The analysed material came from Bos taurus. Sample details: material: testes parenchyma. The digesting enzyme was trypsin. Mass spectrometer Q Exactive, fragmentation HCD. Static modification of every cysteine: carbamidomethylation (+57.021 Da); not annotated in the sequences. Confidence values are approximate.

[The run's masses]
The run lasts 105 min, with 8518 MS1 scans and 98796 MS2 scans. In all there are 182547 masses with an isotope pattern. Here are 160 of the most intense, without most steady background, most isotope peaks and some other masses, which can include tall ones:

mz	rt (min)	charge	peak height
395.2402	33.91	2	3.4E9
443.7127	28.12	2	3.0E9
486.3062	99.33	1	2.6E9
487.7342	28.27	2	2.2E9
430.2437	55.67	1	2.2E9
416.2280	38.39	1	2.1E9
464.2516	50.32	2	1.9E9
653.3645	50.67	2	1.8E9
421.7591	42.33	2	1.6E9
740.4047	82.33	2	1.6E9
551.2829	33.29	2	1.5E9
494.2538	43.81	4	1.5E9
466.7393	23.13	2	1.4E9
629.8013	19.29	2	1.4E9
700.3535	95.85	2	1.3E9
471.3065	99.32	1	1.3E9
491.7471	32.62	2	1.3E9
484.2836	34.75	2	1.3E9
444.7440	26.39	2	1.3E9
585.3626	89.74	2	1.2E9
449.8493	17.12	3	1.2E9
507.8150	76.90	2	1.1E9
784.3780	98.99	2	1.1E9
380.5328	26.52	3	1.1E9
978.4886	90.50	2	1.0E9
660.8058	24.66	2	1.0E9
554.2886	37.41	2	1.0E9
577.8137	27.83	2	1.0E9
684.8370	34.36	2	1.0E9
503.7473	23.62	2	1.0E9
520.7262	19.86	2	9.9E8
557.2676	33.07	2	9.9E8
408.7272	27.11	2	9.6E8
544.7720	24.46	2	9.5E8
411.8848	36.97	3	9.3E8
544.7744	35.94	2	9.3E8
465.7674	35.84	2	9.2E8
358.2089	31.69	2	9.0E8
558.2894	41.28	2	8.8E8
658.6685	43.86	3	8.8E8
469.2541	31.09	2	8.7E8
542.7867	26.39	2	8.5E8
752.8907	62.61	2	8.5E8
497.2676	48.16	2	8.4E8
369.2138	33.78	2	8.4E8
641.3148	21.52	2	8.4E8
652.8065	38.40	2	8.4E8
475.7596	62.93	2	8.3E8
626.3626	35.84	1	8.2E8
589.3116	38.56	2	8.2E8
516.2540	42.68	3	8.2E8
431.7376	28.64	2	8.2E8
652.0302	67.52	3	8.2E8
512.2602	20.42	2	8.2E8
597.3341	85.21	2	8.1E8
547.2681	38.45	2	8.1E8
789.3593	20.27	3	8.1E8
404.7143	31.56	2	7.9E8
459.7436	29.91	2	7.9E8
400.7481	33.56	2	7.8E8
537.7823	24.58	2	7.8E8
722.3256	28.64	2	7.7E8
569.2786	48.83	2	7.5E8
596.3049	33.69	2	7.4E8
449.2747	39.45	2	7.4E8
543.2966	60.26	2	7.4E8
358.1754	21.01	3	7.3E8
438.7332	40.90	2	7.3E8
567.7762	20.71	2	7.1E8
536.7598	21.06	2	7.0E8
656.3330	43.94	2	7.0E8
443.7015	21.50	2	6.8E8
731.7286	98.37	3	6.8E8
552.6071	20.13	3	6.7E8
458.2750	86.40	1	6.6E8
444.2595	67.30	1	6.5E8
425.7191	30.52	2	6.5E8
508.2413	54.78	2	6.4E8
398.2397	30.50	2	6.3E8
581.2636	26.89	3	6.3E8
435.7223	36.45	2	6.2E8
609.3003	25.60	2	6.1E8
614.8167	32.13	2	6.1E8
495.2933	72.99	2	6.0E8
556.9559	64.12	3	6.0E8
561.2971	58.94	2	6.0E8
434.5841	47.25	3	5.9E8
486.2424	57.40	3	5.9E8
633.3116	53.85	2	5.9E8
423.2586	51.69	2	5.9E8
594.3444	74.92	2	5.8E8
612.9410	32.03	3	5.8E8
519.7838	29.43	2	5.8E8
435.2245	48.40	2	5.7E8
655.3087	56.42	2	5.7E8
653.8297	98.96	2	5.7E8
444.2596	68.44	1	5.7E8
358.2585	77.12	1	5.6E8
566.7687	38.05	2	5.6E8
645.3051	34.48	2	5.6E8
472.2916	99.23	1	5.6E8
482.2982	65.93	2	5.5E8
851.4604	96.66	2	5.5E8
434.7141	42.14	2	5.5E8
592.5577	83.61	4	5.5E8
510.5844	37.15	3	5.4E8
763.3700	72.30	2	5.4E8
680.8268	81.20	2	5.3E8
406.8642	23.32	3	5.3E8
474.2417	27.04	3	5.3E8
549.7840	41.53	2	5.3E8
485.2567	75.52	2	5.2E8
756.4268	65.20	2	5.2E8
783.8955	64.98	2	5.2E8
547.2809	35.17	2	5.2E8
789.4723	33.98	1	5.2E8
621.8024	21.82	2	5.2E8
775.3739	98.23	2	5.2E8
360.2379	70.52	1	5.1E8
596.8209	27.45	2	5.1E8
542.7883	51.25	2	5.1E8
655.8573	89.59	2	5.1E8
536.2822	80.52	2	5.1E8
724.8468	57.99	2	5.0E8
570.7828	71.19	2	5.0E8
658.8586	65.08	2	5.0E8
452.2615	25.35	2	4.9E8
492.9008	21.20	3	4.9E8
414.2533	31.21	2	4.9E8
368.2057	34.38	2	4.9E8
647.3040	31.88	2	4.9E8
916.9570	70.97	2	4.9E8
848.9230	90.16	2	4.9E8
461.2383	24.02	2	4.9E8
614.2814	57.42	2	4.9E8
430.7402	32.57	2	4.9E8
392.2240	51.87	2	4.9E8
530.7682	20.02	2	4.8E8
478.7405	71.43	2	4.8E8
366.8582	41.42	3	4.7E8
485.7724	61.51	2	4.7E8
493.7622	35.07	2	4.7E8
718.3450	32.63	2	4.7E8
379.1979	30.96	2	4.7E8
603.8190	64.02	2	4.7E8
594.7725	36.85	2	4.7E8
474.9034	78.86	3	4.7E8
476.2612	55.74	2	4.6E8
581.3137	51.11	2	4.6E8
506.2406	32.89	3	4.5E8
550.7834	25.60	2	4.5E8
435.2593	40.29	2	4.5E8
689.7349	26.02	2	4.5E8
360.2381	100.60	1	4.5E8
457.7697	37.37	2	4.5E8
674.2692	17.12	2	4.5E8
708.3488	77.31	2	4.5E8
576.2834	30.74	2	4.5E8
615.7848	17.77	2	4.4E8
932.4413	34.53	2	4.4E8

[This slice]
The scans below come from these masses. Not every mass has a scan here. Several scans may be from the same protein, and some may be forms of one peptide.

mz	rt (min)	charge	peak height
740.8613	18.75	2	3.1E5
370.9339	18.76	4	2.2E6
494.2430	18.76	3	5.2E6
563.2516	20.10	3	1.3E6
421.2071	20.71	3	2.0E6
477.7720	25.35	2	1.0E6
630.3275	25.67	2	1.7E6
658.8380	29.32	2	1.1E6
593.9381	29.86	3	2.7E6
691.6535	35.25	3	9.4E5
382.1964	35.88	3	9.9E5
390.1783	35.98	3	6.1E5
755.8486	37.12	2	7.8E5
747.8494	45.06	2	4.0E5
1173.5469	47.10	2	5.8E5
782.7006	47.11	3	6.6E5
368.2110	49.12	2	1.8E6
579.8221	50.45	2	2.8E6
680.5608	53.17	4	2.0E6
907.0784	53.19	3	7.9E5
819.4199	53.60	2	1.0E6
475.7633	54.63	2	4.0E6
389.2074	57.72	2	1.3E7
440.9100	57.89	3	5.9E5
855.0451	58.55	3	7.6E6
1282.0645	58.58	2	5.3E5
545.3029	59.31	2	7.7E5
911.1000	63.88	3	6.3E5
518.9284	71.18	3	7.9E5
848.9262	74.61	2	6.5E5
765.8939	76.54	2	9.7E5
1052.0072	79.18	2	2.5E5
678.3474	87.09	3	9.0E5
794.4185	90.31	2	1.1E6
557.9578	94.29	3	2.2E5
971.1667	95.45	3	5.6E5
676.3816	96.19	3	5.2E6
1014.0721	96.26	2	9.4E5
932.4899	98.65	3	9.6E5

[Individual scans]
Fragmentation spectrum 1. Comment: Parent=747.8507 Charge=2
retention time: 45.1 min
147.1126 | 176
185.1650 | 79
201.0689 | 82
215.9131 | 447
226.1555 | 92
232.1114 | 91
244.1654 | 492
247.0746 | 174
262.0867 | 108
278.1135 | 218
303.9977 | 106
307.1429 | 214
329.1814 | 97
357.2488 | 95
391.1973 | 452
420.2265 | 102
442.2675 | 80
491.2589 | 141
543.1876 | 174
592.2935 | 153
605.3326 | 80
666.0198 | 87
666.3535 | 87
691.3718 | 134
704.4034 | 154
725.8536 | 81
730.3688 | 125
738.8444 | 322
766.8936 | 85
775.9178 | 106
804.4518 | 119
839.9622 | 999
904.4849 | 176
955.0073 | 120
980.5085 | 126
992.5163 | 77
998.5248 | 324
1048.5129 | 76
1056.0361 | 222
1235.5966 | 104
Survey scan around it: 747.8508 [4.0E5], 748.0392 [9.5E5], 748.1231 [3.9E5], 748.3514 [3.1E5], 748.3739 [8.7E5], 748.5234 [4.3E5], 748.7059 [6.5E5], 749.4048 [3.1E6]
Peak assignments: y1 +K 147.1126; y6 592.2935; y7 +V 691.3718; y8 +L 804.4518; y10 +GM 992.5163; y12 +EN 1235.5966; b5-NH3 543.1876; a2 232.1114; parent-H2O(2+) 738.8444
Proposed peptide: QMENGMLVTDTAGK
Confidence: fairly high, 90%

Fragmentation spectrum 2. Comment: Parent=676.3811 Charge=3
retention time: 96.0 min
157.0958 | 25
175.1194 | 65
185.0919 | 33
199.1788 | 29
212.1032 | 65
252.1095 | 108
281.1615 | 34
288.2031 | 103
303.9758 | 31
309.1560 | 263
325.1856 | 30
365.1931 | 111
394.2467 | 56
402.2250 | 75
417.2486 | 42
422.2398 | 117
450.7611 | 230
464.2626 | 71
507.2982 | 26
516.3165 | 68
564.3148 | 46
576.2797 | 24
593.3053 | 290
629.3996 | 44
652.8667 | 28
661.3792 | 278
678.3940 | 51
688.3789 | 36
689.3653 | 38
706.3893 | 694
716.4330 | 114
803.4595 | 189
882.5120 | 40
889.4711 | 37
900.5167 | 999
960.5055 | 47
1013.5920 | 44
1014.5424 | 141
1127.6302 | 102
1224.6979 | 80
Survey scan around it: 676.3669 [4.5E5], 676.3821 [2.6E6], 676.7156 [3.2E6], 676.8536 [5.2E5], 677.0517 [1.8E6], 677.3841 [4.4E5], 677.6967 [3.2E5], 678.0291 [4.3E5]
Peak assignments: y1 +R 175.1194; y2 +L 288.2031; y3 +E 417.2486; y4 +V 516.3165; y5 +L 629.3996; y6 +S 716.4330; y7 +S 803.4595; y8 +P 900.5167; y8(2+) 450.7611; y9 +L 1013.5920; y9(2+) 507.2982; y12(2+) +PPN 661.3792; b2 +NH 252.1095; b3 +L 365.1931; b4 +V 464.2626; b5 +E 593.3053; b6 +I 706.3893; b7(2+) +P 402.2250; b9 +PN 1014.5424; b10 +L 1127.6302; b10(2+) 564.3148; y8-H2O 882.5120; y12-NH3(2+) 652.8667; b5-NH3 576.2797; b6-H2O 688.3789; b6-NH3 689.3653; a6 678.3940; internal-PS-CO 157.0958; internal-PS 185.0919; internal-PN 212.1032; internal-PPN 309.1560; internal-PNL 325.1856; internal-IPPN 422.2398
Proposed peptide: NHLVEIPPNLPSSLVELR
Confidence: high, 99%

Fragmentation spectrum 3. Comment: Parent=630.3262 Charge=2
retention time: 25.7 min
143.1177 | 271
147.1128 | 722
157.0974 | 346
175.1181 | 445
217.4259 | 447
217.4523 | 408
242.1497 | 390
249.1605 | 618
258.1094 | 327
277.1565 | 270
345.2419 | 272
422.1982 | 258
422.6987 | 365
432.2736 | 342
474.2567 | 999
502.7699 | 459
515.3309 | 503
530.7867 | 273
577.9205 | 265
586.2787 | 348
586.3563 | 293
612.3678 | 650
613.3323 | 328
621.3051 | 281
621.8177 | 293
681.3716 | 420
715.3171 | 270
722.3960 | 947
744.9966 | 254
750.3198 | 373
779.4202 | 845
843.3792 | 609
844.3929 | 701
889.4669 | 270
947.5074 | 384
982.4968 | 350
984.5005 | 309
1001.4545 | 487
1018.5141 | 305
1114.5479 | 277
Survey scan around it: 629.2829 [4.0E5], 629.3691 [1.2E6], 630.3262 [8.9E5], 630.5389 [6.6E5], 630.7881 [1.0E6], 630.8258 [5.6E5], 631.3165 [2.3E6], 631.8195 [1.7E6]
Peak assignments: y1 +K 147.1128; y7 681.3716; y10 +AET 982.4968; b2 +YL 277.1565; a2 249.1605; parent-NH3(2+) 621.3051
Proposed peptide: YLAETPGAATHK as its M+1 isotope
Confidence: very low, 30%
Alternative assignments: GALEQEVKEEK - very low, 10%
Different peptides fit this precursor.

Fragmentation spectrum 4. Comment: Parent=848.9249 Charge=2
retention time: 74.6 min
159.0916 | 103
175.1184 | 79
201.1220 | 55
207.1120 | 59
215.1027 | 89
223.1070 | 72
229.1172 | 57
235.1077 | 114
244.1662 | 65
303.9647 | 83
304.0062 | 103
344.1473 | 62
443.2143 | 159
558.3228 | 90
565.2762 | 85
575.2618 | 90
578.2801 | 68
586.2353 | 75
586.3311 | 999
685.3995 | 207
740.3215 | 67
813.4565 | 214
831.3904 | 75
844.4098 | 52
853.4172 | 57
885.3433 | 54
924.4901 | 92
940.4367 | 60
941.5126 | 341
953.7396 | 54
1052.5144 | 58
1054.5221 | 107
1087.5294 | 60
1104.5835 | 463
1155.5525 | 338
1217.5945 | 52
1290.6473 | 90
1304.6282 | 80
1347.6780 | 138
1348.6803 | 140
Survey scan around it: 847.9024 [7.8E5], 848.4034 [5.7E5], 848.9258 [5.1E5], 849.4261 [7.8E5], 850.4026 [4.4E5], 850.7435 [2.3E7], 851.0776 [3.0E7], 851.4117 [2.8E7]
Peak assignments: y1 +R 175.1184; y6 586.3311; y7 +V 685.3995; y8 +Q 813.4565; y9 +Q 941.5126; y10 +Y 1104.5835; y11 +W 1290.6473; y12 +G 1347.6780; y9-NH3 924.4901; b5-H2O 575.2618; a2 223.1070; immonium W 159.0916; y12 13C 1348.6803
Proposed peptide: YSVGWYQQVPGSGLR
Confidence: high, 99%

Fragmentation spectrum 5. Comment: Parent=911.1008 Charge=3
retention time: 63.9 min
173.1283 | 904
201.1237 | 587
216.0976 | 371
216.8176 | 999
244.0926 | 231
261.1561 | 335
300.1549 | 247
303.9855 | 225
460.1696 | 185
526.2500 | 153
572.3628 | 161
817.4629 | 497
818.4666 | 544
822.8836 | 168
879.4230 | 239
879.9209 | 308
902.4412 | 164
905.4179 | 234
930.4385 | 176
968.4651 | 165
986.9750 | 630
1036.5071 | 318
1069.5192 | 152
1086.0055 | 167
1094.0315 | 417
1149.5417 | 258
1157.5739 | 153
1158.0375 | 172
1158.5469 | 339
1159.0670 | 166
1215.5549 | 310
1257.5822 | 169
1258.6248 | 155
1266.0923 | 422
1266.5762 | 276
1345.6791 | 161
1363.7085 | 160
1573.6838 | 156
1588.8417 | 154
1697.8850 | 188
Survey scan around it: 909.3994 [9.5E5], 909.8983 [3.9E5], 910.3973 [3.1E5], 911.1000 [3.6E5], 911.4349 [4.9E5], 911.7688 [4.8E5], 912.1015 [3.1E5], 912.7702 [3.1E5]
Peak assignments: y2 +NK 261.1561; y14(2+) 822.8836; y15(2+) +L 879.4230; y17(2+) +NT 986.9750; y18(2+) +V 1036.5071; y19(2+) +D 1094.0315; y20(2+) +Q 1158.0375; y21(2+) +D 1215.5549; y22(2+) +T 1266.0923; b2 +SL 201.1237; b11 1158.5469; y20-NH3(2+) 1149.5417; y22-NH3(2+) 1257.5822; b10-H2O 1069.5192; a2 173.1283; parent-NH3(3+) 905.4179; internal-NT 216.0976; internal-DQ 244.0926; internal-TDQD 460.1696; y15(2+) 13C 879.9209
Proposed peptide: SLTDQDVNTLAAQHFESQQDLENK
Confidence: fairly high, 90%

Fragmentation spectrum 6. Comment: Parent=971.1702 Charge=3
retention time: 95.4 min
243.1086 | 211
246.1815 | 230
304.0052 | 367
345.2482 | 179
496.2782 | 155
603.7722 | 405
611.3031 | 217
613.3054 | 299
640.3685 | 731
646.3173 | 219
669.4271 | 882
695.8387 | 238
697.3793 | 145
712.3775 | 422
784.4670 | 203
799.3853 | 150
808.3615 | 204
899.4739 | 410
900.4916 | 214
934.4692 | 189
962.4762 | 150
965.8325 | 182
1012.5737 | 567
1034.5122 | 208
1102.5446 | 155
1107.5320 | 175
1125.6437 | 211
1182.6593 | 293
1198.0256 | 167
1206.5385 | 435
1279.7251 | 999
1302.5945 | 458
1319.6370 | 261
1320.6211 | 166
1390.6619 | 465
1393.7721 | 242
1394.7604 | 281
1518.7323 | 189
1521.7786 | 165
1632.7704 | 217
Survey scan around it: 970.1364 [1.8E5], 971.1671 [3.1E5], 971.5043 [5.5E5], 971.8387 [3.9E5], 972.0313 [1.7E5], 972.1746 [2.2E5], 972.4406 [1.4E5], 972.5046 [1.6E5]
Peak assignments: y2 +VK 246.1815; y3 +V 345.2482; y6 +PNL 669.4271; y7 +D 784.4670; y8 +D 899.4739; y9 +L 1012.5737; y10 +L 1125.6437; y11 +G 1182.6593; y12 +P 1279.7251; y12(2+) 640.3685; y13 +N 1393.7721; y13(2+) 697.3793; b5 613.3054; b6 +V 712.3775; b8 +SY 962.4762; b10 +ED 1206.5385; b10(2+) 603.7722; b11 +L 1319.6370; b12 +A 1390.6619; b12(2+) 695.8387; b13 +Q 1518.7323; b14 +N 1632.7704; b11-NH3 1302.5945; b14-NH3(2+) 808.3615; internal-QN 243.1086; internal-PGLLD 496.2782; internal-PGLLDD 611.3031
Proposed peptide: FSQHLVSYEDLAQNPGLLDDPNLVVK
Confidence: high, 99%

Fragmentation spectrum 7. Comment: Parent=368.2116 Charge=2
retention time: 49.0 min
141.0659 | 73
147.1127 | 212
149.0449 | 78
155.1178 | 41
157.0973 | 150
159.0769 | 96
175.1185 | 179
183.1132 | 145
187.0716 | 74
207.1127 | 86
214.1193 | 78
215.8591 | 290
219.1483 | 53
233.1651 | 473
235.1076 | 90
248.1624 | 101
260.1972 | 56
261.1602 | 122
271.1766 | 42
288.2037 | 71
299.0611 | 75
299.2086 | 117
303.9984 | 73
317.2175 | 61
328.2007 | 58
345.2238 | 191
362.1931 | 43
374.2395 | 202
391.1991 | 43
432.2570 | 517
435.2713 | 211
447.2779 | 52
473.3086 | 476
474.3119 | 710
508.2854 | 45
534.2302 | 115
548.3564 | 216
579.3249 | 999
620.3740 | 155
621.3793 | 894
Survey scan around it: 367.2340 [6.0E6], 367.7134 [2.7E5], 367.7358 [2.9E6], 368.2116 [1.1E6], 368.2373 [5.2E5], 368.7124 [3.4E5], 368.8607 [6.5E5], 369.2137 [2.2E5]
Peak assignments: y1 +R 175.1185; y2 +L 288.2037; y3 +G 345.2238; y4 +S 432.2570; y5 +F 579.3249; b2 +GV 157.0973; b4 +FS 391.1991; y2-NH3 271.1766; y3-NH3 328.2007
Proposed peptide: GVFSGLR
Confidence: fairly high, 90%

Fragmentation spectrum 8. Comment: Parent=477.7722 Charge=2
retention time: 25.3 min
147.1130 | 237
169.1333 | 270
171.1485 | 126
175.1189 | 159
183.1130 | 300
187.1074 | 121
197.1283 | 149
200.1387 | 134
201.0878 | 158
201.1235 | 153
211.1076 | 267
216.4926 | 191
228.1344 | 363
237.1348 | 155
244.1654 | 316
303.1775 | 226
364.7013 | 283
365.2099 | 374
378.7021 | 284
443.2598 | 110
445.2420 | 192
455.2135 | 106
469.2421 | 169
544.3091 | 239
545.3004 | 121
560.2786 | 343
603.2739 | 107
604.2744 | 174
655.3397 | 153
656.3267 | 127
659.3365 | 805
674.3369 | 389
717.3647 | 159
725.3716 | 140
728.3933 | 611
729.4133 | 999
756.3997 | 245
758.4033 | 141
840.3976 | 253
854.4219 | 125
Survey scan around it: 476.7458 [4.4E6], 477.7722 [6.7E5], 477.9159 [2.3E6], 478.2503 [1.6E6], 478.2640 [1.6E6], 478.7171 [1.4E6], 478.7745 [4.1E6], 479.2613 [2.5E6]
Peak assignments: y1 +R 175.1189; y2 +Q 303.1775; y5 +AAD 560.2786; y7 +PV 756.3997; y7(2+) 378.7021; a2 171.1485
Proposed peptide: VVPVAADQR
Confidence: high, 99%

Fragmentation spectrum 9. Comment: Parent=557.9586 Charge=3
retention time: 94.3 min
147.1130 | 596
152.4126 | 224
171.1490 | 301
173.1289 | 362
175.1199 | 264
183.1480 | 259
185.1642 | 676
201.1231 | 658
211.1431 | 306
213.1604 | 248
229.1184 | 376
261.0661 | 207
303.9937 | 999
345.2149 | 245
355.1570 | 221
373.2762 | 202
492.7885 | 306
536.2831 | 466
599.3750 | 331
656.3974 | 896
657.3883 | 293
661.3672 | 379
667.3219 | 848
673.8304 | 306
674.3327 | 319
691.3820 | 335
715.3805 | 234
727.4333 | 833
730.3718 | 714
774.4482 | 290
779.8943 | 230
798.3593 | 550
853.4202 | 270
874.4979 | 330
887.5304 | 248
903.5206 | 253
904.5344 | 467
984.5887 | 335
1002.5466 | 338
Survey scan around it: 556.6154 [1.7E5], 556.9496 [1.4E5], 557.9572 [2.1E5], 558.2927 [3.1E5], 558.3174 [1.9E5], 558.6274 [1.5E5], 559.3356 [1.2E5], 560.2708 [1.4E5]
Peak assignments: y1 +K 147.1130; y3 +IL 373.2762; y5 +PE 599.3750; y6 +G 656.3974; y7 +A 727.4333; y8 +F 874.4979; b5 536.2831; b6 +M 667.3219; b7 +M 798.3593; y12-NH3(2+) 674.3327
Proposed peptide: AVHDLMMFAGPEILK
Confidence: high, 99%

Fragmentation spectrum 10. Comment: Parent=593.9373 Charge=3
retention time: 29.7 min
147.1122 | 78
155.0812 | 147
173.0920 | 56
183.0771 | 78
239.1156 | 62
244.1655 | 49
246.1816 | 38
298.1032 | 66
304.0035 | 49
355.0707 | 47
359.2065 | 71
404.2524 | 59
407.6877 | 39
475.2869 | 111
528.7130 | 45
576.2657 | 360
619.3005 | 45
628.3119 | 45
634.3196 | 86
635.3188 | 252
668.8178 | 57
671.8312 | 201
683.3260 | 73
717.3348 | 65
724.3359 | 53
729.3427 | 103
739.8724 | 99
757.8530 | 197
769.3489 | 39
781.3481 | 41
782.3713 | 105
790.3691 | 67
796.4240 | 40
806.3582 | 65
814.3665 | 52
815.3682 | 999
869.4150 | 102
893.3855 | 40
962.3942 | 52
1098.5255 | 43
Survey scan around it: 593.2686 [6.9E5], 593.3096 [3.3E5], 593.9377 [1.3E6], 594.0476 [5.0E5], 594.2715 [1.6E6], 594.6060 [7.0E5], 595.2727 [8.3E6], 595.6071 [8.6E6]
Peak assignments: y1 +K 147.1122; y2 +V 246.1816; y4 +SA 404.2524; y5 +A 475.2869; y6 +C 635.3188; y7 +F 782.3713; y8 +S 869.4150; y10 +TQ 1098.5255; y12(2+) +TH 668.8178; y14(2+) +DQ 790.3691; y13-NH3(2+) 724.3359; y14-H2O(2+) 781.3481; b2-H2O 183.0771; b3-H2O 298.1032; b8-H2O 893.3855; a2 173.0920
Proposed peptide: EADQTHTQSFCASAVK
Confidence: high, 99%

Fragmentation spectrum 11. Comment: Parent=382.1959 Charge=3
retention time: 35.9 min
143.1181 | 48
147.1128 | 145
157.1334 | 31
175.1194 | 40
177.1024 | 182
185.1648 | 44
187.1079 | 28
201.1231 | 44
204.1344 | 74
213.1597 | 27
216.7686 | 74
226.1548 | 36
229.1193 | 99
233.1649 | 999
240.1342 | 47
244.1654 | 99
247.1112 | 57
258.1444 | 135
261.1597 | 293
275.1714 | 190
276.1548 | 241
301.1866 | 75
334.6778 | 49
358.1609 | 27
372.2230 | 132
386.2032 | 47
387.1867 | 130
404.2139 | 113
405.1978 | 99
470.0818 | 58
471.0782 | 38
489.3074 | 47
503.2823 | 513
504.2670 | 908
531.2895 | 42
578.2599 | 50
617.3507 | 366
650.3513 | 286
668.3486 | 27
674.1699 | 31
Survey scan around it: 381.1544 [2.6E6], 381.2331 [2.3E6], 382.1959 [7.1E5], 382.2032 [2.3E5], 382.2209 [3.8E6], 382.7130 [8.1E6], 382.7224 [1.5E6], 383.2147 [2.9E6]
Peak assignments: y1 +R 175.1194; y5 531.2895; y6 +H 668.3486; y6(2+) 334.6778
Proposed peptide: YDVVHAVGER
Confidence: medium, 65%

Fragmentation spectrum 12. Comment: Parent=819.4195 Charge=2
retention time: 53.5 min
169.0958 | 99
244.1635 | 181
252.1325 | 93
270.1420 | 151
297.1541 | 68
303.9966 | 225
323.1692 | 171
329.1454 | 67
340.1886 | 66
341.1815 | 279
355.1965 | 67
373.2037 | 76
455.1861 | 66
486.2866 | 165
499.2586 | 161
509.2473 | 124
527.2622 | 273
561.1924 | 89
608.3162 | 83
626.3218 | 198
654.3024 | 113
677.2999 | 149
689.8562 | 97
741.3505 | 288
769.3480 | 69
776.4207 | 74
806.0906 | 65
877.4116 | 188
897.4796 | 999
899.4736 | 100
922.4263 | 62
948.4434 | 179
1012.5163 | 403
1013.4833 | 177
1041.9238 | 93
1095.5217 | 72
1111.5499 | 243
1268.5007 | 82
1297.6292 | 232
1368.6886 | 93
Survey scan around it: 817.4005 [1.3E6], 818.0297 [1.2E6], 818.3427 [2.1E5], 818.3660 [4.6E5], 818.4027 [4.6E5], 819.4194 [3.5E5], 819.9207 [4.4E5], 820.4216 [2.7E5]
Peak assignments: y2 +PK 244.1635; y10 897.4796; y11 +D 1012.5163; y12 +V 1111.5499; y13 +W 1297.6292; y14 +A 1368.6886; b2 +PA 169.0958; b3 +T 270.1420; b4 +A 341.1815; b5 +W 527.2622; b6 +V 626.3218; b7 +D 741.3505; y3-NH3 355.1965; b3-H2O 252.1325; b4-H2O 323.1692; b5-H2O 509.2473; b6-H2O 608.3162; b9-H2O 877.4116; a5 499.2586
Proposed peptide: PATAWVDPGGGASVQPK
Confidence: fairly high, 90%

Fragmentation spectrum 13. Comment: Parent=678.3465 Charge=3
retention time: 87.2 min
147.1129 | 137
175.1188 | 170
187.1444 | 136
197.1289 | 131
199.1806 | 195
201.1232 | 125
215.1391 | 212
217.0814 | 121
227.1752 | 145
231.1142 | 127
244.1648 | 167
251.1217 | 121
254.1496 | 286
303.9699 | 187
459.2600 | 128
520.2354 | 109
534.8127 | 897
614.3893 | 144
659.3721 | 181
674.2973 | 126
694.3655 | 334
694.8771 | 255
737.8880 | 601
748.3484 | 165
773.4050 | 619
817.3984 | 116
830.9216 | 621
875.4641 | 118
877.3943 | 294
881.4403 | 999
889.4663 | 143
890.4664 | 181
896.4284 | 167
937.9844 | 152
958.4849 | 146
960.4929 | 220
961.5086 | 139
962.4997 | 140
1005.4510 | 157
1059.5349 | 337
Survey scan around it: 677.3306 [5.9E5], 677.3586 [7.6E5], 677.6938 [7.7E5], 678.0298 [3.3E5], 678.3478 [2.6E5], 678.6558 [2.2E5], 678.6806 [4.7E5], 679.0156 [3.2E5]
Peak assignments: y1 +R 175.1188; y9(2+) 534.8127; y12(2+) +GFD 694.3655; y13(2+) +S 737.8880; y14(2+) +A 773.4050; y15(2+) +D 830.9216; y16(2+) +T 881.4403; y17(2+) +I 937.9844; b3-H2O 254.1496; a3 244.1648; internal-TI-CO 187.1444; internal-TI-H2O 197.1289; internal-TI 215.1391; internal-TD 217.0814
Proposed peptide: GTITDASGFDPLRDAEVLR
Confidence: fairly high, 90%

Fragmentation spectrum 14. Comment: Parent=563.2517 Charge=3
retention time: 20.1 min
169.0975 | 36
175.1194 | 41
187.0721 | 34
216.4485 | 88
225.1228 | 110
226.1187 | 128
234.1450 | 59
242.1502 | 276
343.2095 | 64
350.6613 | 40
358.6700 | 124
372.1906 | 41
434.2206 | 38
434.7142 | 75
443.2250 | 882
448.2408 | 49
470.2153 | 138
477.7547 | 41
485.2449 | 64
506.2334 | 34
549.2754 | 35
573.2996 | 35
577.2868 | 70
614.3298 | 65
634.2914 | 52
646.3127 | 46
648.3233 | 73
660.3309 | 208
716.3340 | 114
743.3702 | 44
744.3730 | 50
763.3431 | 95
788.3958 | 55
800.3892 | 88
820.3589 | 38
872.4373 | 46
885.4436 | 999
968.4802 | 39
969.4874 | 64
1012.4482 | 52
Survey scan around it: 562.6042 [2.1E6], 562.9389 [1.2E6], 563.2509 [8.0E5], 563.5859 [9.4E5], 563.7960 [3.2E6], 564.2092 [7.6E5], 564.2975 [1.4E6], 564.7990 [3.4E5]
Peak assignments: y2 +SK 234.1450; y4 +DV 448.2408; y5 +E 577.2868; y6 +A 648.3233; y7 +D 763.3431; b2 +EG 187.0721; b5-H2O 506.2334; b6-H2O 634.2914; b8-H2O 820.3589
Proposed peptide: EGSLHQEGSDAEDVSK
Confidence: fairly high, 90%
Probable co-eluting peptide: HPSHSATPAGPGDEVAR/3 at m/z 562.61, with y1 175.1194; y6 646.3127; y7 743.3702; y8 800.3892; y10 968.4802

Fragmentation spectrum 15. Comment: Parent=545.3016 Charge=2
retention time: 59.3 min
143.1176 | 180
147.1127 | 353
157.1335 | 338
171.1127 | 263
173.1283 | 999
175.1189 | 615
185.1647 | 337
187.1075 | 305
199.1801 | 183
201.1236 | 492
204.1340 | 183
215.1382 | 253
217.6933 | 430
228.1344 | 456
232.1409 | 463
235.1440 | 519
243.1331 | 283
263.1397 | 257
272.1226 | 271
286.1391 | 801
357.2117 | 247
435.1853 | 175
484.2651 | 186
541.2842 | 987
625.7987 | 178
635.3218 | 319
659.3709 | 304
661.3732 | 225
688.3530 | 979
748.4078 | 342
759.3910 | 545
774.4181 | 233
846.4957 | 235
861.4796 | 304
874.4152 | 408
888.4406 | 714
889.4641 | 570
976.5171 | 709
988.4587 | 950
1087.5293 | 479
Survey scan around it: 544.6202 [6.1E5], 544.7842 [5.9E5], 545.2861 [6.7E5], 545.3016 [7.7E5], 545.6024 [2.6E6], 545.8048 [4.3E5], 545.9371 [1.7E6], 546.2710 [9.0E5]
Peak assignments: y1 +K 147.1127; y6 661.3732; y8 +DL 889.4641; y9 +S 976.5171; b2 +IS 201.1236; a2 173.1283
Proposed peptide: ISDLCVALAK
Confidence: fairly high, 90%
Probable co-eluting peptide: LGDVYVNDAFGTAHR/3 at m/z 545.60, with b2 171.1127; y1 175.1189; b3 286.1391; y4 484.2651; y5 541.2842; y6 688.3530; y7 759.3910; y8 874.4152; y9 988.4587; y10 1087.5293

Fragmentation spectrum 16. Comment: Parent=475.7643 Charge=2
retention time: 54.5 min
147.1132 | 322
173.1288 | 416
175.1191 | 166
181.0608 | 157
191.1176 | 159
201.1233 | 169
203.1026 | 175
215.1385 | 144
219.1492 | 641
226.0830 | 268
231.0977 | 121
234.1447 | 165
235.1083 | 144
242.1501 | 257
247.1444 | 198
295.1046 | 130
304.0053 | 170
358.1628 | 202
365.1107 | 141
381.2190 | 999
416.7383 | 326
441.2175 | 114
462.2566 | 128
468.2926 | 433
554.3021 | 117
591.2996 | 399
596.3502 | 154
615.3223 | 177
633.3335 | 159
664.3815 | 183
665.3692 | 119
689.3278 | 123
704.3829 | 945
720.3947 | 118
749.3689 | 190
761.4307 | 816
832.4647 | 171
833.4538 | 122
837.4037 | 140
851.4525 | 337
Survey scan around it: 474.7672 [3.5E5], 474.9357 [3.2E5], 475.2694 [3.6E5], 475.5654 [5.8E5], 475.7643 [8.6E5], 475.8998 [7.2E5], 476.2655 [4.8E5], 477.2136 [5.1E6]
Peak assignments: y1 +K 147.1132; y2 +S 234.1447; y4 +DI 462.2566; y5 +E 591.2996; y6 +I 704.3829; y7 +F 851.4525; b2 +VF 247.1444; a2 219.1492; internal-IED 358.1628
Proposed peptide: VFIEDISK
Confidence: high, 99%

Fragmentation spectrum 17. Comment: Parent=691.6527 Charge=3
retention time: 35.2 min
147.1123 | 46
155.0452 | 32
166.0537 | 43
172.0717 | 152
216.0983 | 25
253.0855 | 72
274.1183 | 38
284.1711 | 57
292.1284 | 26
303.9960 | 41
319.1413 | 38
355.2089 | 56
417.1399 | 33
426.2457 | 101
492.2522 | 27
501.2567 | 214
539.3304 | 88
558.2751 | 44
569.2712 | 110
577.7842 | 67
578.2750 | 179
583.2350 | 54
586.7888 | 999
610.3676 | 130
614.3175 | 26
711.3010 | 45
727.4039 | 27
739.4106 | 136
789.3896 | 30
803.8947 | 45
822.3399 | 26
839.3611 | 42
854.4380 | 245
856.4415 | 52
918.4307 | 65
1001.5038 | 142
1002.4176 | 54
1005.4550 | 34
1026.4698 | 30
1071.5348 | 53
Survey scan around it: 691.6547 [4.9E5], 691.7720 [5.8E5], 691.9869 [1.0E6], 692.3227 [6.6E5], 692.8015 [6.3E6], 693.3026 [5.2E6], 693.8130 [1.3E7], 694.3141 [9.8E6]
Peak assignments: y1 +K 147.1123; y5 583.2350; y5(2+) 292.1284; y6 +Q 711.3010; y7 +Q 839.3611; y8 +Y 1002.4176; b5 614.3175; b6 +L 727.4039; b7 +E 856.4415; b9 +SQ 1071.5348; b13(2+) 789.3896; y7-NH3 822.3399
Proposed peptide: KINEELESQYQQSM[Oxidation]DSK
Confidence: fairly high, 90%

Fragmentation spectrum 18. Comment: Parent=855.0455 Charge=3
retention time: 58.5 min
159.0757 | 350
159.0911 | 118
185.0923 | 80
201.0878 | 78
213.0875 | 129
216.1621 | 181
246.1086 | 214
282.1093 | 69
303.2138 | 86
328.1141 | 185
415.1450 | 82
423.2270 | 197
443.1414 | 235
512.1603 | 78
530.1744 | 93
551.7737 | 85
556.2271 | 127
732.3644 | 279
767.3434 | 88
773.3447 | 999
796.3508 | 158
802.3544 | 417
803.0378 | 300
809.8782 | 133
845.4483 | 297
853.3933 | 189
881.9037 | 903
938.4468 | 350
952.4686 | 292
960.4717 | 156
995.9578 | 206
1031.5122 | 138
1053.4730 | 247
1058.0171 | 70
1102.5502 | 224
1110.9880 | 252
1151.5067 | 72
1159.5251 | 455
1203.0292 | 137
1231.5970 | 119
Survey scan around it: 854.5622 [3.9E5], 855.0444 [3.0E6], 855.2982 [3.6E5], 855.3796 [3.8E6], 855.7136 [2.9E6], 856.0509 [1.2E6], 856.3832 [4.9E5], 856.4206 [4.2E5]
Peak assignments: y2 +RK 303.2138; y6 732.3644; y7 +L 845.4483; y7(2+) 423.2270; y8 +D 960.4717; y9 +A 1031.5122; y10 +A 1102.5502; y10(2+) 551.7737; y11 +E 1231.5970; y14(2+) +SNW 809.8782; y15(2+) +S 853.3933; y16(2+) +G 881.9037; y17(2+) +L 938.4468; y18(2+) +D 995.9578; y19(2+) +D 1053.4730; y20(2+) +D 1110.9880; y21(3+) +P 773.3447; y22(2+) +S 1203.0292; y22(3+) 802.3544; b2 +SA 159.0757; b3 +S 246.1086; internal-SP 185.0923; internal-EA 201.0878; internal-PD 213.0875; internal-PDD 328.1141; internal-SPDD 415.1450; internal-PDDD 443.1414; internal-PDDDL 556.2271; immonium W 159.0911
Proposed peptide: SASPDDDLGSSNWEAADLGNEERK
Confidence: high, 99%

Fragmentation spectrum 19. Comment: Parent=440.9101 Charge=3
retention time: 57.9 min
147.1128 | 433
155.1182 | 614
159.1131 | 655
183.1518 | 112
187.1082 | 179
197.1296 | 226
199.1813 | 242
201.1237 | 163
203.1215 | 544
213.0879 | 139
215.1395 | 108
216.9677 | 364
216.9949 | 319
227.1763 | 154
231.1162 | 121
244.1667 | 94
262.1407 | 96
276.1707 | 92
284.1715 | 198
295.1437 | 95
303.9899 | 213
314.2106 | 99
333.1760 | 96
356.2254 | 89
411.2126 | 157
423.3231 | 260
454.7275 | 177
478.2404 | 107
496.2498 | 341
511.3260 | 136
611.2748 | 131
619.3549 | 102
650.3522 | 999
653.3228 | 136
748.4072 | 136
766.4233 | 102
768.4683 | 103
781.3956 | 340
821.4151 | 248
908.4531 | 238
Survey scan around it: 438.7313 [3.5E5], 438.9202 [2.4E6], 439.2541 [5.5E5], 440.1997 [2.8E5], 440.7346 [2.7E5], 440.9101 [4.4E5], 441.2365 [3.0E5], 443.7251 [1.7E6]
Peak assignments: y1 +K 147.1128; y2 +H 284.1715; y4 +PD 496.2498; y5 +D 611.2748; y7 +PL 821.4151; y7(2+) 411.2126; y8 +S 908.4531; y8(2+) 454.7275; b2 +SV 187.1082; y4-H2O 478.2404; a2 159.1131
Proposed peptide: SVIISPLDPDHK
Confidence: high, 99%

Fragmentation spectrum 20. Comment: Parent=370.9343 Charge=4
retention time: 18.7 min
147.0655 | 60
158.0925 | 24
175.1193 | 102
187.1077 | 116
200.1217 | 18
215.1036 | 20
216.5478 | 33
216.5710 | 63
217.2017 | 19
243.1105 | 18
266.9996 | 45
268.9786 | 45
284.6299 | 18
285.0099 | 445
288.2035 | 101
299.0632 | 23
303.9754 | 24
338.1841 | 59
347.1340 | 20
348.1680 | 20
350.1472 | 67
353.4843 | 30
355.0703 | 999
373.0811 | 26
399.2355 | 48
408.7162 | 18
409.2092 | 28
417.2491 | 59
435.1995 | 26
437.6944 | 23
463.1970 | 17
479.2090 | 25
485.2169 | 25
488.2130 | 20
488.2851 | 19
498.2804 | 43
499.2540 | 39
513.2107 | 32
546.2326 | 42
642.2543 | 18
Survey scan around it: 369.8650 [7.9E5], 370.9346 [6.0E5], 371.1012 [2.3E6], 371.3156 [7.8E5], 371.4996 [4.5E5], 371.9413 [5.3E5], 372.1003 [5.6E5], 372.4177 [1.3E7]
Peak assignments: y1 +R 175.1193; y2 +L 288.2035; y3 +E 417.2491; y4 +A 488.2851; b2 +DV 215.1036; y1-NH3 158.0925; y3-H2O 399.2355; y3-H2O(2+) 200.1217; b8-H2O(2+) 437.6944; b9-H2O(2+) 488.2130; a2 187.1077
Proposed peptide: DVSQHHTSTAELR
Confidence: fairly high, 90%

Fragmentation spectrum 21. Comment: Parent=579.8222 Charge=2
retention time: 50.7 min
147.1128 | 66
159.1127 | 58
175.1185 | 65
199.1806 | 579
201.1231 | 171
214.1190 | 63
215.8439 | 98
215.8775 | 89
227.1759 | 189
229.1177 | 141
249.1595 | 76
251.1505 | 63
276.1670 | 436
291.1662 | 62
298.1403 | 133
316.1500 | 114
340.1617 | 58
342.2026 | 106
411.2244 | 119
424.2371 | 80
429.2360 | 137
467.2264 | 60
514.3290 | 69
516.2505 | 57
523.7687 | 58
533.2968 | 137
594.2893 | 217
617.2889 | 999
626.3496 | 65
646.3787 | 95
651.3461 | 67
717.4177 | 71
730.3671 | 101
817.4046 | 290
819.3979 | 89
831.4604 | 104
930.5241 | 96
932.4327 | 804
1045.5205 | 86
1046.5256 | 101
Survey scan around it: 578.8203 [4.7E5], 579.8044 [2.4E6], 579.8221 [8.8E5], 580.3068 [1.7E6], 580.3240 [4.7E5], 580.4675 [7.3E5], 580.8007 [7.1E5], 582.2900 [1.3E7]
Peak assignments: y1 +K 147.1128; y3 +SG 291.1662; y5 +IE 533.2968; y6 +I 646.3787; y7 +A 717.4177; y8 +N 831.4604; y9 +V 930.5241; b2 +EV 229.1177; b6 626.3496; a2 201.1231
Proposed peptide: EVVNAIIESGK
Confidence: high, 99%
Probable co-eluting peptide: LLDSLPEDTR/2 at m/z 579.80, with y1 175.1185; b2 227.1759; y2 276.1670; b3 342.2026; b4 429.2360; y5 617.2889; y7 817.4046; y8 932.4327; y9 1045.5205

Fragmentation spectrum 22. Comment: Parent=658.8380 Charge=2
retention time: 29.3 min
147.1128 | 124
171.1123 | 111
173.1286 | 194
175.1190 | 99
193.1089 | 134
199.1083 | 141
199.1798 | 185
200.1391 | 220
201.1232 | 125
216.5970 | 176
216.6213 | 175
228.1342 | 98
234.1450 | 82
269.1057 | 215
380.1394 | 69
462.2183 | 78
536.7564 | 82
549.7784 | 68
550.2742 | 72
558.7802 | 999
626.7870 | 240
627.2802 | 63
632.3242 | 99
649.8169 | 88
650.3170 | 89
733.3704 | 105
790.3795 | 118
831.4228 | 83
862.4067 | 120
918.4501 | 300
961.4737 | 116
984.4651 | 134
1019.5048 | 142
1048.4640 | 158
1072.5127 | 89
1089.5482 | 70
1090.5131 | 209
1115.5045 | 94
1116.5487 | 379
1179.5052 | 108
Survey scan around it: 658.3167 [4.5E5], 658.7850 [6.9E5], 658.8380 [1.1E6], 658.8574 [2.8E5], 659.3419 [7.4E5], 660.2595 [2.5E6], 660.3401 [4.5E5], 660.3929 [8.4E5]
Peak assignments: y1 +K 147.1128; y4 +GEE 462.2183; y6 +GL 632.3242; y8 +AQ 831.4228; y9 +S 918.4501; y10 +T 1019.5048; y11 +P 1116.5487; y11(2+) 558.7802; b2 +VT 201.1232; y11-H2O(2+) 549.7784; y11-NH3(2+) 550.2742; a2 173.1286; parent-NH3(2+) 650.3170; internal-GL 171.1123; internal-TP 199.1083; internal-GLG 228.1342
Proposed peptide: VTPTSAQGLGEEK
Confidence: high, 99%

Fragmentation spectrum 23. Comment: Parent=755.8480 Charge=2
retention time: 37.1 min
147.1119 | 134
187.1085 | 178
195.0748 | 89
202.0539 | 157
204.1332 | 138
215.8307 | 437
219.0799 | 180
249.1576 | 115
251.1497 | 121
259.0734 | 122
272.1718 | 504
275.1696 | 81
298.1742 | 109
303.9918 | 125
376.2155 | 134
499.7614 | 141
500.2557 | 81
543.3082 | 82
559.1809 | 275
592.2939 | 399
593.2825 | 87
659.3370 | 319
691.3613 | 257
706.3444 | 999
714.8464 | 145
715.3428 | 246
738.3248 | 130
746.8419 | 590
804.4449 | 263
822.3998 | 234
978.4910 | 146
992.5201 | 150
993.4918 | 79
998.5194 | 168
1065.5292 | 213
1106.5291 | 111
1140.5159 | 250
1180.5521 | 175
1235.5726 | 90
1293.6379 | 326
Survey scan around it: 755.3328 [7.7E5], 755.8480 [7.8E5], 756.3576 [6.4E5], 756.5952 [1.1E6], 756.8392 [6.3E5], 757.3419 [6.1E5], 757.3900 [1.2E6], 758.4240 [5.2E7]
Against scan 1, the neutral mass is about 15.99 Da heavier. The peaks in common include that scan's y1, y6, y7, y8, y10 and y12.
Peak assignments: y1 +K 147.1119; y2 +G 204.1332; y3 +A 275.1696; y4 +T 376.2155; y6 +TD 592.2939; y7 +V 691.3613; y8 +L 804.4449; y10 +GM 992.5201; y11 +N 1106.5291; y12 +E 1235.5726; y2-NH3 187.1085; b2-NH3 259.0734; b5-NH3 559.1809; parent-H2O(2+) 746.8419
Proposed peptide: QM[Oxidation]ENGMLVTDTAGK
Confidence: high, 99%

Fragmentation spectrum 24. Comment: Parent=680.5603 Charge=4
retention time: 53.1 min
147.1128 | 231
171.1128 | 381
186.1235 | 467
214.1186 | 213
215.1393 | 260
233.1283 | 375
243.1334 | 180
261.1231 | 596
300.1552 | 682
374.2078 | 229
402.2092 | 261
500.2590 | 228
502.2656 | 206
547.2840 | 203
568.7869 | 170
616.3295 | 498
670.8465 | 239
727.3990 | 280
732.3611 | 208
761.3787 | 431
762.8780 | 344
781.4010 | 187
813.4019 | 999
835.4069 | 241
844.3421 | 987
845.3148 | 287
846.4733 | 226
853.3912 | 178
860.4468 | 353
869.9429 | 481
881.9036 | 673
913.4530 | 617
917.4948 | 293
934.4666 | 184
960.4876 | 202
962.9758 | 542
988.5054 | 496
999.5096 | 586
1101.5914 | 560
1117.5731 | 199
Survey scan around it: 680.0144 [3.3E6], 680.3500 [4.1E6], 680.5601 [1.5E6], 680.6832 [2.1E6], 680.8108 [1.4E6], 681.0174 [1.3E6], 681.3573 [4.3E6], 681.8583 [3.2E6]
Against scan 18, this peptide measures about 156.10 Da heavier. The peaks in common include scan 18's y6, y15(2+) and y16(2+). Shifted by that mass: that scan's b3 to 402.2092 (b4 here).
Peak assignments: y1 +K 147.1128; y6 732.3611; y15(2+) 853.3912; y16(2+) +G 881.9036; b4 402.2092; b8 844.3421
Proposed peptide: RSASPDDDLGSSNWEAADLGNEERK
Confidence: fairly high, 90%

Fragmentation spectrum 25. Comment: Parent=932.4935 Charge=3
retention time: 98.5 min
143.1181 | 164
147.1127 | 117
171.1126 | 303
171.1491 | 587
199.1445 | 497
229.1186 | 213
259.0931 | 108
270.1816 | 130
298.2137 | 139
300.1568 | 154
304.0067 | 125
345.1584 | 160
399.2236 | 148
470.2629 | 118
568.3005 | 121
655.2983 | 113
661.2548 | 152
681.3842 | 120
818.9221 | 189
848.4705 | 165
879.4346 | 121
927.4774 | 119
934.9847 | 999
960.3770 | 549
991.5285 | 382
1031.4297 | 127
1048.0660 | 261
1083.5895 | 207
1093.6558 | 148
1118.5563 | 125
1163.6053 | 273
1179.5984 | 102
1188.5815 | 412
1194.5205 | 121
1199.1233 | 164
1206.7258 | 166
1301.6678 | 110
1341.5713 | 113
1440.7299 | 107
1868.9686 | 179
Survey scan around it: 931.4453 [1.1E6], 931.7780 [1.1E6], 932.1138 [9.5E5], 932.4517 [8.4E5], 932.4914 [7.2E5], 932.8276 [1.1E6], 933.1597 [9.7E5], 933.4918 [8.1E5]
Peak assignments: y1 +K 147.1127; y11 1188.5815; y12 +L 1301.6678; y17 1868.9686; y17(2+) 934.9847; y18(2+) +L 991.5285; y19(2+) +L 1048.0660; y20(2+) +A 1083.5895; y21(2+) +C 1163.6053; y22(2+) +A 1199.1233; b2 +AV 171.1126; b3 +V 270.1816; b4 +E 399.2236; b5 +A 470.2629; a2 143.1181; internal-VV-CO 171.1491; internal-VV 199.1445; internal-VE 229.1186; internal-ALL 298.2137; internal-VEA 300.1568; internal-CAL 345.1584; internal-PDLEI 568.3005; internal-PDLEIL 681.3842
Proposed peptide: AVVEACALLPDLEILPSGDRTEIGEK
Confidence: fairly high, 90%

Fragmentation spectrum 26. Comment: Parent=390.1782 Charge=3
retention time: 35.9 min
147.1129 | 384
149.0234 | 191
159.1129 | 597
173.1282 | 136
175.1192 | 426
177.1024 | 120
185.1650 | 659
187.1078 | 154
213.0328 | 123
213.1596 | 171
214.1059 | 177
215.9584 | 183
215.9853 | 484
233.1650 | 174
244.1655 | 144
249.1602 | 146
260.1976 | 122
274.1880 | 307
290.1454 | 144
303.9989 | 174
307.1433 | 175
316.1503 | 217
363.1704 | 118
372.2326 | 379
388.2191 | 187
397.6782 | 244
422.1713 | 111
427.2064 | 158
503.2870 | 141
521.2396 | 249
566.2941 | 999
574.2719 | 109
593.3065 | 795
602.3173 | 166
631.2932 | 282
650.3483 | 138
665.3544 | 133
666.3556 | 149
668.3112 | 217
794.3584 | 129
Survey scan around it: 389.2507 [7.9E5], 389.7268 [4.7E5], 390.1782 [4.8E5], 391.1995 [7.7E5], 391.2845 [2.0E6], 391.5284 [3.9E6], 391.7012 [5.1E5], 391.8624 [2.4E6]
Peak assignments: y1 +R 175.1192; y2 +D 290.1454; y3 +H 427.2064; y3(2+) 214.1059; y4 +F 574.2719; y5 +G 631.2932; y5(2+) 316.1503; y6 +Y 794.3584; y6(2+) 397.6782; y5-H2O(2+) 307.1433
Proposed peptide: M[Oxidation]NLYGFHDR
Confidence: high, 99%

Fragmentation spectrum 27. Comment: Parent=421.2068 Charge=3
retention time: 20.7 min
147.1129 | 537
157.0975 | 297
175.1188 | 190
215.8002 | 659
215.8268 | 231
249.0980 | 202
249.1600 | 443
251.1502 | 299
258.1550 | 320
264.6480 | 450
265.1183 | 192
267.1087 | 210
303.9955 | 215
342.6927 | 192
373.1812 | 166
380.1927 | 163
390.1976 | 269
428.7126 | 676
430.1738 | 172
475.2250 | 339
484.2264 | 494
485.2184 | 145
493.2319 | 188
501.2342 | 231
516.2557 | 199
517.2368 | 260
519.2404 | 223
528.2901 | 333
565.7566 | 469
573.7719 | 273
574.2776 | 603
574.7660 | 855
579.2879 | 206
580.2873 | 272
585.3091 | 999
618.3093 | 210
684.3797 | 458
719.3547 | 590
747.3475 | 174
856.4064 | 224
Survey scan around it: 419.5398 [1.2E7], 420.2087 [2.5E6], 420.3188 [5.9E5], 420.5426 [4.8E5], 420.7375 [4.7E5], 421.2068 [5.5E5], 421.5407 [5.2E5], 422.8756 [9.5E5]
Peak assignments: y1 +K 147.1129; y4 +GGE 390.1976; y5 +E 519.2404; y6 +V 618.3093; y7 +T 719.3547; y8 +H 856.4064; y8(2+) 428.7126; y9(2+) +E 493.2319; y10(2+) +Y 574.7660; y5-H2O 501.2342; y9-H2O(2+) 484.2264; y10-H2O(2+) 565.7566; a2 249.1600; internal-YEH 430.1738
Proposed peptide: LYEHTVEGGEK
Confidence: high, 99%

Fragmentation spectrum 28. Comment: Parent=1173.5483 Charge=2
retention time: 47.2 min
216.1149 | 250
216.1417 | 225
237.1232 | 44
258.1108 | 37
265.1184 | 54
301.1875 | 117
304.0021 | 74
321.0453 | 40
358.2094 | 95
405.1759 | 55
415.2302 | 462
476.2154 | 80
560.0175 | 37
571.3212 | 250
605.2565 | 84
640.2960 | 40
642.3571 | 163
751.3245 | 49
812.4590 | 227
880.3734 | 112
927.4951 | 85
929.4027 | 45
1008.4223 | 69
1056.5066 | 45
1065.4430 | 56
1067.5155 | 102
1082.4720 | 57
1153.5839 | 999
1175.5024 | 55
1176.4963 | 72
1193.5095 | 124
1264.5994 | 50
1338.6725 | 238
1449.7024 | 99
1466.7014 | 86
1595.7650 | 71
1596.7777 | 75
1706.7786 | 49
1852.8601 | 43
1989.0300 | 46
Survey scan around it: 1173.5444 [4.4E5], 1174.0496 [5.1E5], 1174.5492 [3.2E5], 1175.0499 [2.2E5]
Peak assignments: y3 +PGK 301.1875; y4 +G 358.2094; y5 +G 415.2302; y7 +GV 571.3212; y8 +A 642.3571; y10 +GL 812.4590; y11 +D 927.4951; y13 +PE 1153.5839; y15 +GQ 1338.6725; y17 +EQ 1595.7650; y19 +EQ 1852.8601; b2 +TY 265.1184; b7 751.3245; b8 +E 880.3734; b9 +Q 1008.4223; b10 +G 1065.4430; b11 +Q 1193.5095; y16-NH3 1449.7024; y18-NH3 1706.7786; b4-H2O 405.1759; b5-H2O 476.2154; b6-H2O 605.2565; b11-H2O 1175.5024; b11-NH3 1176.4963; a2 237.1232; internal-EQ 258.1108; y17 13C 1596.7777
Proposed peptide: TYASAEQEQGQPEDGLAGVGGPGK
Confidence: high, 99%

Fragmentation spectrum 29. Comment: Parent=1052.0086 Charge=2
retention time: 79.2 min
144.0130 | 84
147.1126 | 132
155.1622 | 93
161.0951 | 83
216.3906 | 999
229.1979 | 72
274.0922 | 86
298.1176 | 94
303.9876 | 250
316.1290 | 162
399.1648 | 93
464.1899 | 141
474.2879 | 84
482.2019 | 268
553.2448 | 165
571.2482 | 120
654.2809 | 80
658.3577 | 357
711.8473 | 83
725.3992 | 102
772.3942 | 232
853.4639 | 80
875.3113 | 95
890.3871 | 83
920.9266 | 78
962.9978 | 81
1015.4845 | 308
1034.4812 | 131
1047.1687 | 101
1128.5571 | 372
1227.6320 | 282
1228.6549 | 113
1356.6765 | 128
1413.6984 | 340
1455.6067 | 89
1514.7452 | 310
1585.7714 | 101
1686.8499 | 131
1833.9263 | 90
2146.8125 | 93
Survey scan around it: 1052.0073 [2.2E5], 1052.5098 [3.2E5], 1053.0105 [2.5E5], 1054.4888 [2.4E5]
Peak assignments: y1 +K 147.1126; y5 658.3577; y6 +N 772.3942; y8 +NE 1015.4845; y9 +L 1128.5571; y10 +V 1227.6320; y11 +E 1356.6765; y12 +G 1413.6984; y13 +T 1514.7452; y14 +A 1585.7714; y15 +T 1686.8499; b2 +EW 316.1290; b2-H2O 298.1176; b3-H2O 399.1648; b5-H2O 571.2482
Proposed peptide: EWTTATGEVLNENPEWVK
Confidence: high, 99%

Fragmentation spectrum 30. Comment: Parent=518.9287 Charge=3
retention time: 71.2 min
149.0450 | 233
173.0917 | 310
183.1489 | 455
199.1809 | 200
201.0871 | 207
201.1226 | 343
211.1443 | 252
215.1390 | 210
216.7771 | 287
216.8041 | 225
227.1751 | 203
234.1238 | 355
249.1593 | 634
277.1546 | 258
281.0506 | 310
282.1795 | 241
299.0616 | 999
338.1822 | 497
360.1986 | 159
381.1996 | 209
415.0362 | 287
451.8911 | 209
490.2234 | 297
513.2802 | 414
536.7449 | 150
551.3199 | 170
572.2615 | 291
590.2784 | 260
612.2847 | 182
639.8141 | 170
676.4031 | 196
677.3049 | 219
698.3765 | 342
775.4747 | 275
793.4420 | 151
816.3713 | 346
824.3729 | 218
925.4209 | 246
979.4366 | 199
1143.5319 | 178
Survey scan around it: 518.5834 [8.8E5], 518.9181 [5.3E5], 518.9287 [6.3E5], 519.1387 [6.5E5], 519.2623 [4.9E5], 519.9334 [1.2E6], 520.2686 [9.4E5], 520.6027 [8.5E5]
Peak assignments: y3 +GQR 360.1986; y5 +HD 612.2847; y7 +GF 816.3713; y8 +Y 979.4366; y8(2+) 490.2234; y10(2+) +SL 590.2784; y11(2+) +V 639.8141; b2 +YL 277.1546; a2 249.1593
Proposed peptide: YLVSLYGFHDGQR
Confidence: high, 99%

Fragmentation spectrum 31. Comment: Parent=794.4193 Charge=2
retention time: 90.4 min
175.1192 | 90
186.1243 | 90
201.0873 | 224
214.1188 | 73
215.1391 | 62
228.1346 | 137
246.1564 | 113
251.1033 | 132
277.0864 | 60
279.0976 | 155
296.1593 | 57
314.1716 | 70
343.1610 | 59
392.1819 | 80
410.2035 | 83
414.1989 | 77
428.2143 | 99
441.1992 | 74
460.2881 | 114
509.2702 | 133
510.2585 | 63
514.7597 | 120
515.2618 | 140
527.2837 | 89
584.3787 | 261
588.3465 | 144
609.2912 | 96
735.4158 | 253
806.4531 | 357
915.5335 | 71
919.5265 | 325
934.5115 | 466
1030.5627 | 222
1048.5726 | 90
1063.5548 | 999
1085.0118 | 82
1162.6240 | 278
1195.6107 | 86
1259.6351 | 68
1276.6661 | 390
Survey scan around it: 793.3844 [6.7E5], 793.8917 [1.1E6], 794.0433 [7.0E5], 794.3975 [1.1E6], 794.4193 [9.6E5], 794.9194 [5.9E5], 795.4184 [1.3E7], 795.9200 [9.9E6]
Peak assignments: y5 584.3787; y8 +SMI 915.5335; y9 +D 1030.5627; b4-H2O 441.1992; a2 215.1391
Proposed peptide: ELDTVDSMIPQVIK
Confidence: low, 60%
Probable co-eluting peptide: EAINVEQAFQTIAR/2 at m/z 795.42, with y1 175.1192; b2 201.0873; y2 246.1564; b3 314.1716; b4 428.2143; y4 460.2881; b5 527.2837; y5 588.3465; y6 735.4158; y7 806.4531; y8 934.5115; y9 1063.5548; y10 1162.6240; y11 1276.6661

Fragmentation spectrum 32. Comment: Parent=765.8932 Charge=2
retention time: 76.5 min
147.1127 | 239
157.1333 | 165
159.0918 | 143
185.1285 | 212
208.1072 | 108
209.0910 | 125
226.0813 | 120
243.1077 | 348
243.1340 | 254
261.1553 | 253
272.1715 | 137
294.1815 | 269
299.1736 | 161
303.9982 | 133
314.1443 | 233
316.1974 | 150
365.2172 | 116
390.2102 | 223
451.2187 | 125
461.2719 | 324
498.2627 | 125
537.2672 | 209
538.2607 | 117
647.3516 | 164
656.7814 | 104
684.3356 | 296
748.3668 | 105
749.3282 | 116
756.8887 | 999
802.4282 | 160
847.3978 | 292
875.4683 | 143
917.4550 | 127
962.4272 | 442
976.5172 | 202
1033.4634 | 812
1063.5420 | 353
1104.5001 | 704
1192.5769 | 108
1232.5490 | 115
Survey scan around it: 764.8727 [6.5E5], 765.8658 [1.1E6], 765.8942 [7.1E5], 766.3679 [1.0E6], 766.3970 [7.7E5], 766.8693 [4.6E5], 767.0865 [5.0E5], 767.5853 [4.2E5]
Peak assignments: y1 +K 147.1127; y2 +N 261.1553; y4 +SL 461.2719; y5 +W 647.3516; y7 +DL 875.4683; y8 +T 976.5172; y9 +S 1063.5420; y10 +E 1192.5769; b2-H2O 208.1072; b2-NH3 209.0910; b4-NH3 451.2187; b5-H2O 537.2672; parent-H2O(2+) 756.8887; immonium W 159.0918
Proposed peptide: QPLESTDLWSLNK
Confidence: high, 99%

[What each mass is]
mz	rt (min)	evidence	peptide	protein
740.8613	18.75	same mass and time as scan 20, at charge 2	DVSQHHTSTAELR	ABCC1
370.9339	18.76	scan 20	DVSQHHTSTAELR	ABCC1
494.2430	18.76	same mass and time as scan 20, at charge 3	DVSQHHTSTAELR	ABCC1
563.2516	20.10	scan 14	EGSLHQEGSDAEDVSK	PENK
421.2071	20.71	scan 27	LYEHTVEGGEK	TNXB
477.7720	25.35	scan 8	VVPVAADQR	TNXB
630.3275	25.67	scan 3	YLAETPGAATHK as its M+1 isotope (only a guess)	KIAA1671 (E1BC55), if the peptide is right
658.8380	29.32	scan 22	VTPTSAQGLGEEK	KIAA1671 (E1BC55)
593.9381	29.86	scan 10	EADQTHTQSFCASAVK	TMEM201
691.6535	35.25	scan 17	KINEELESQYQQSM[Oxidation]DSK	SMAP
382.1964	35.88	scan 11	YDVVHAVGER (uncertain)	KIAA1671 (E1BC55), if the peptide is right
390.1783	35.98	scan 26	M[Oxidation]NLYGFHDR	TNXB
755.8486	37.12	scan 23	QM[Oxidation]ENGMLVTDTAGK	ABCC1
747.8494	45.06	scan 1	QMENGMLVTDTAGK	ABCC1
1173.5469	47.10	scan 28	TYASAEQEQGQPEDGLAGVGGPGK	ABCC1
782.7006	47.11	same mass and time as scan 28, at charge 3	TYASAEQEQGQPEDGLAGVGGPGK	ABCC1
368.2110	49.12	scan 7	GVFSGLR	BGN
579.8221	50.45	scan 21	EVVNAIIESGK	LANCL2
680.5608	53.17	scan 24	RSASPDDDLGSSNWEAADLGNEERK	SMAP
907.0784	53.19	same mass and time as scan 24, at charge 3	RSASPDDDLGSSNWEAADLGNEERK	SMAP
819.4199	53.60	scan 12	PATAWVDPGGGASVQPK	KIAA1671 (E1BC55)
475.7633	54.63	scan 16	VFIEDISK	ASS1
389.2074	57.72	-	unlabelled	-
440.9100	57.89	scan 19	SVIISPLDPDHK	TNXB
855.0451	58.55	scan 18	SASPDDDLGSSNWEAADLGNEERK	SMAP
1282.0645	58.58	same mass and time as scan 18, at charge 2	SASPDDDLGSSNWEAADLGNEERK	SMAP
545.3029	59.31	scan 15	ISDLCVALAK	USP11
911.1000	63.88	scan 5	SLTDQDVNTLAAQHFESQQDLENK	C5H12orf4
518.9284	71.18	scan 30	YLVSLYGFHDGQR	TNXB
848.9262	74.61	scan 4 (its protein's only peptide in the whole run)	YSVGWYQQVPGSGLR	Ig lamda chain variable region (A0A6B9SEF7) (rests on one peptide)
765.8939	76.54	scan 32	QPLESTDLWSLNK	ABCC1
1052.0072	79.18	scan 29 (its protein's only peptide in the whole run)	EWTTATGEVLNENPEWVK	CANT1 (rests on one peptide)
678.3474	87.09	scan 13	GTITDASGFDPLRDAEVLR	ANXA11
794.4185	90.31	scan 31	ELDTVDSMIPQVIK (uncertain)	ABCC1, if the peptide is right
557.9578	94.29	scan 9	AVHDLMMFAGPEILK	ABCC1
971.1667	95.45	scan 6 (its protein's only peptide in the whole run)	FSQHLVSYEDLAQNPGLLDDPNLVVK	LPIN3 (rests on one peptide)
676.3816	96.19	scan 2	NHLVEIPPNLPSSLVELR	BGN
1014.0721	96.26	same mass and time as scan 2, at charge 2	NHLVEIPPNLPSSLVELR	BGN
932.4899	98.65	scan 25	AVVEACALLPDLEILPSGDRTEIGEK	ABCC1

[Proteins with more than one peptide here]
- Scans 1, 9, 20, 23, 25, 28 and 32: 6 peptides of Multidrug resistance-associated protein 1 (ABCC1, Q8HXQ5). These scans cover residues 234-246, 333-347, 739-764, 868-891, 895-908 and 923-935 of its 1530 residues. Scan 31 may belong here too.
- Scans 2 and 7: 2 peptides of Biglycan (BGN, P21809). These scans cover residues 149-166 and 178-184 of its 369 residues.
- Scans 8, 19, 26, 27 and 30: 5 peptides of Tenascin XB (TNXB, A0AAA9RSG2). These scans cover residues 58-68, 1455-1466, 1691-1699, 1895-1903 and 2322-2334 of its 4372 residues.
- Scans 12 and 22: 2 peptides of KIAA1671 (KIAA1671, E1BC55). These scans cover residues 375-387 and 1340-1356 of its 1800 residues. Scans 3 and 11 may belong here too.
- Scans 17, 18 and 24: 3 peptides of Small acidic protein (SMAP, Q3MHL8). These scans cover residues 14-38 and 75-91 of its 181 residues.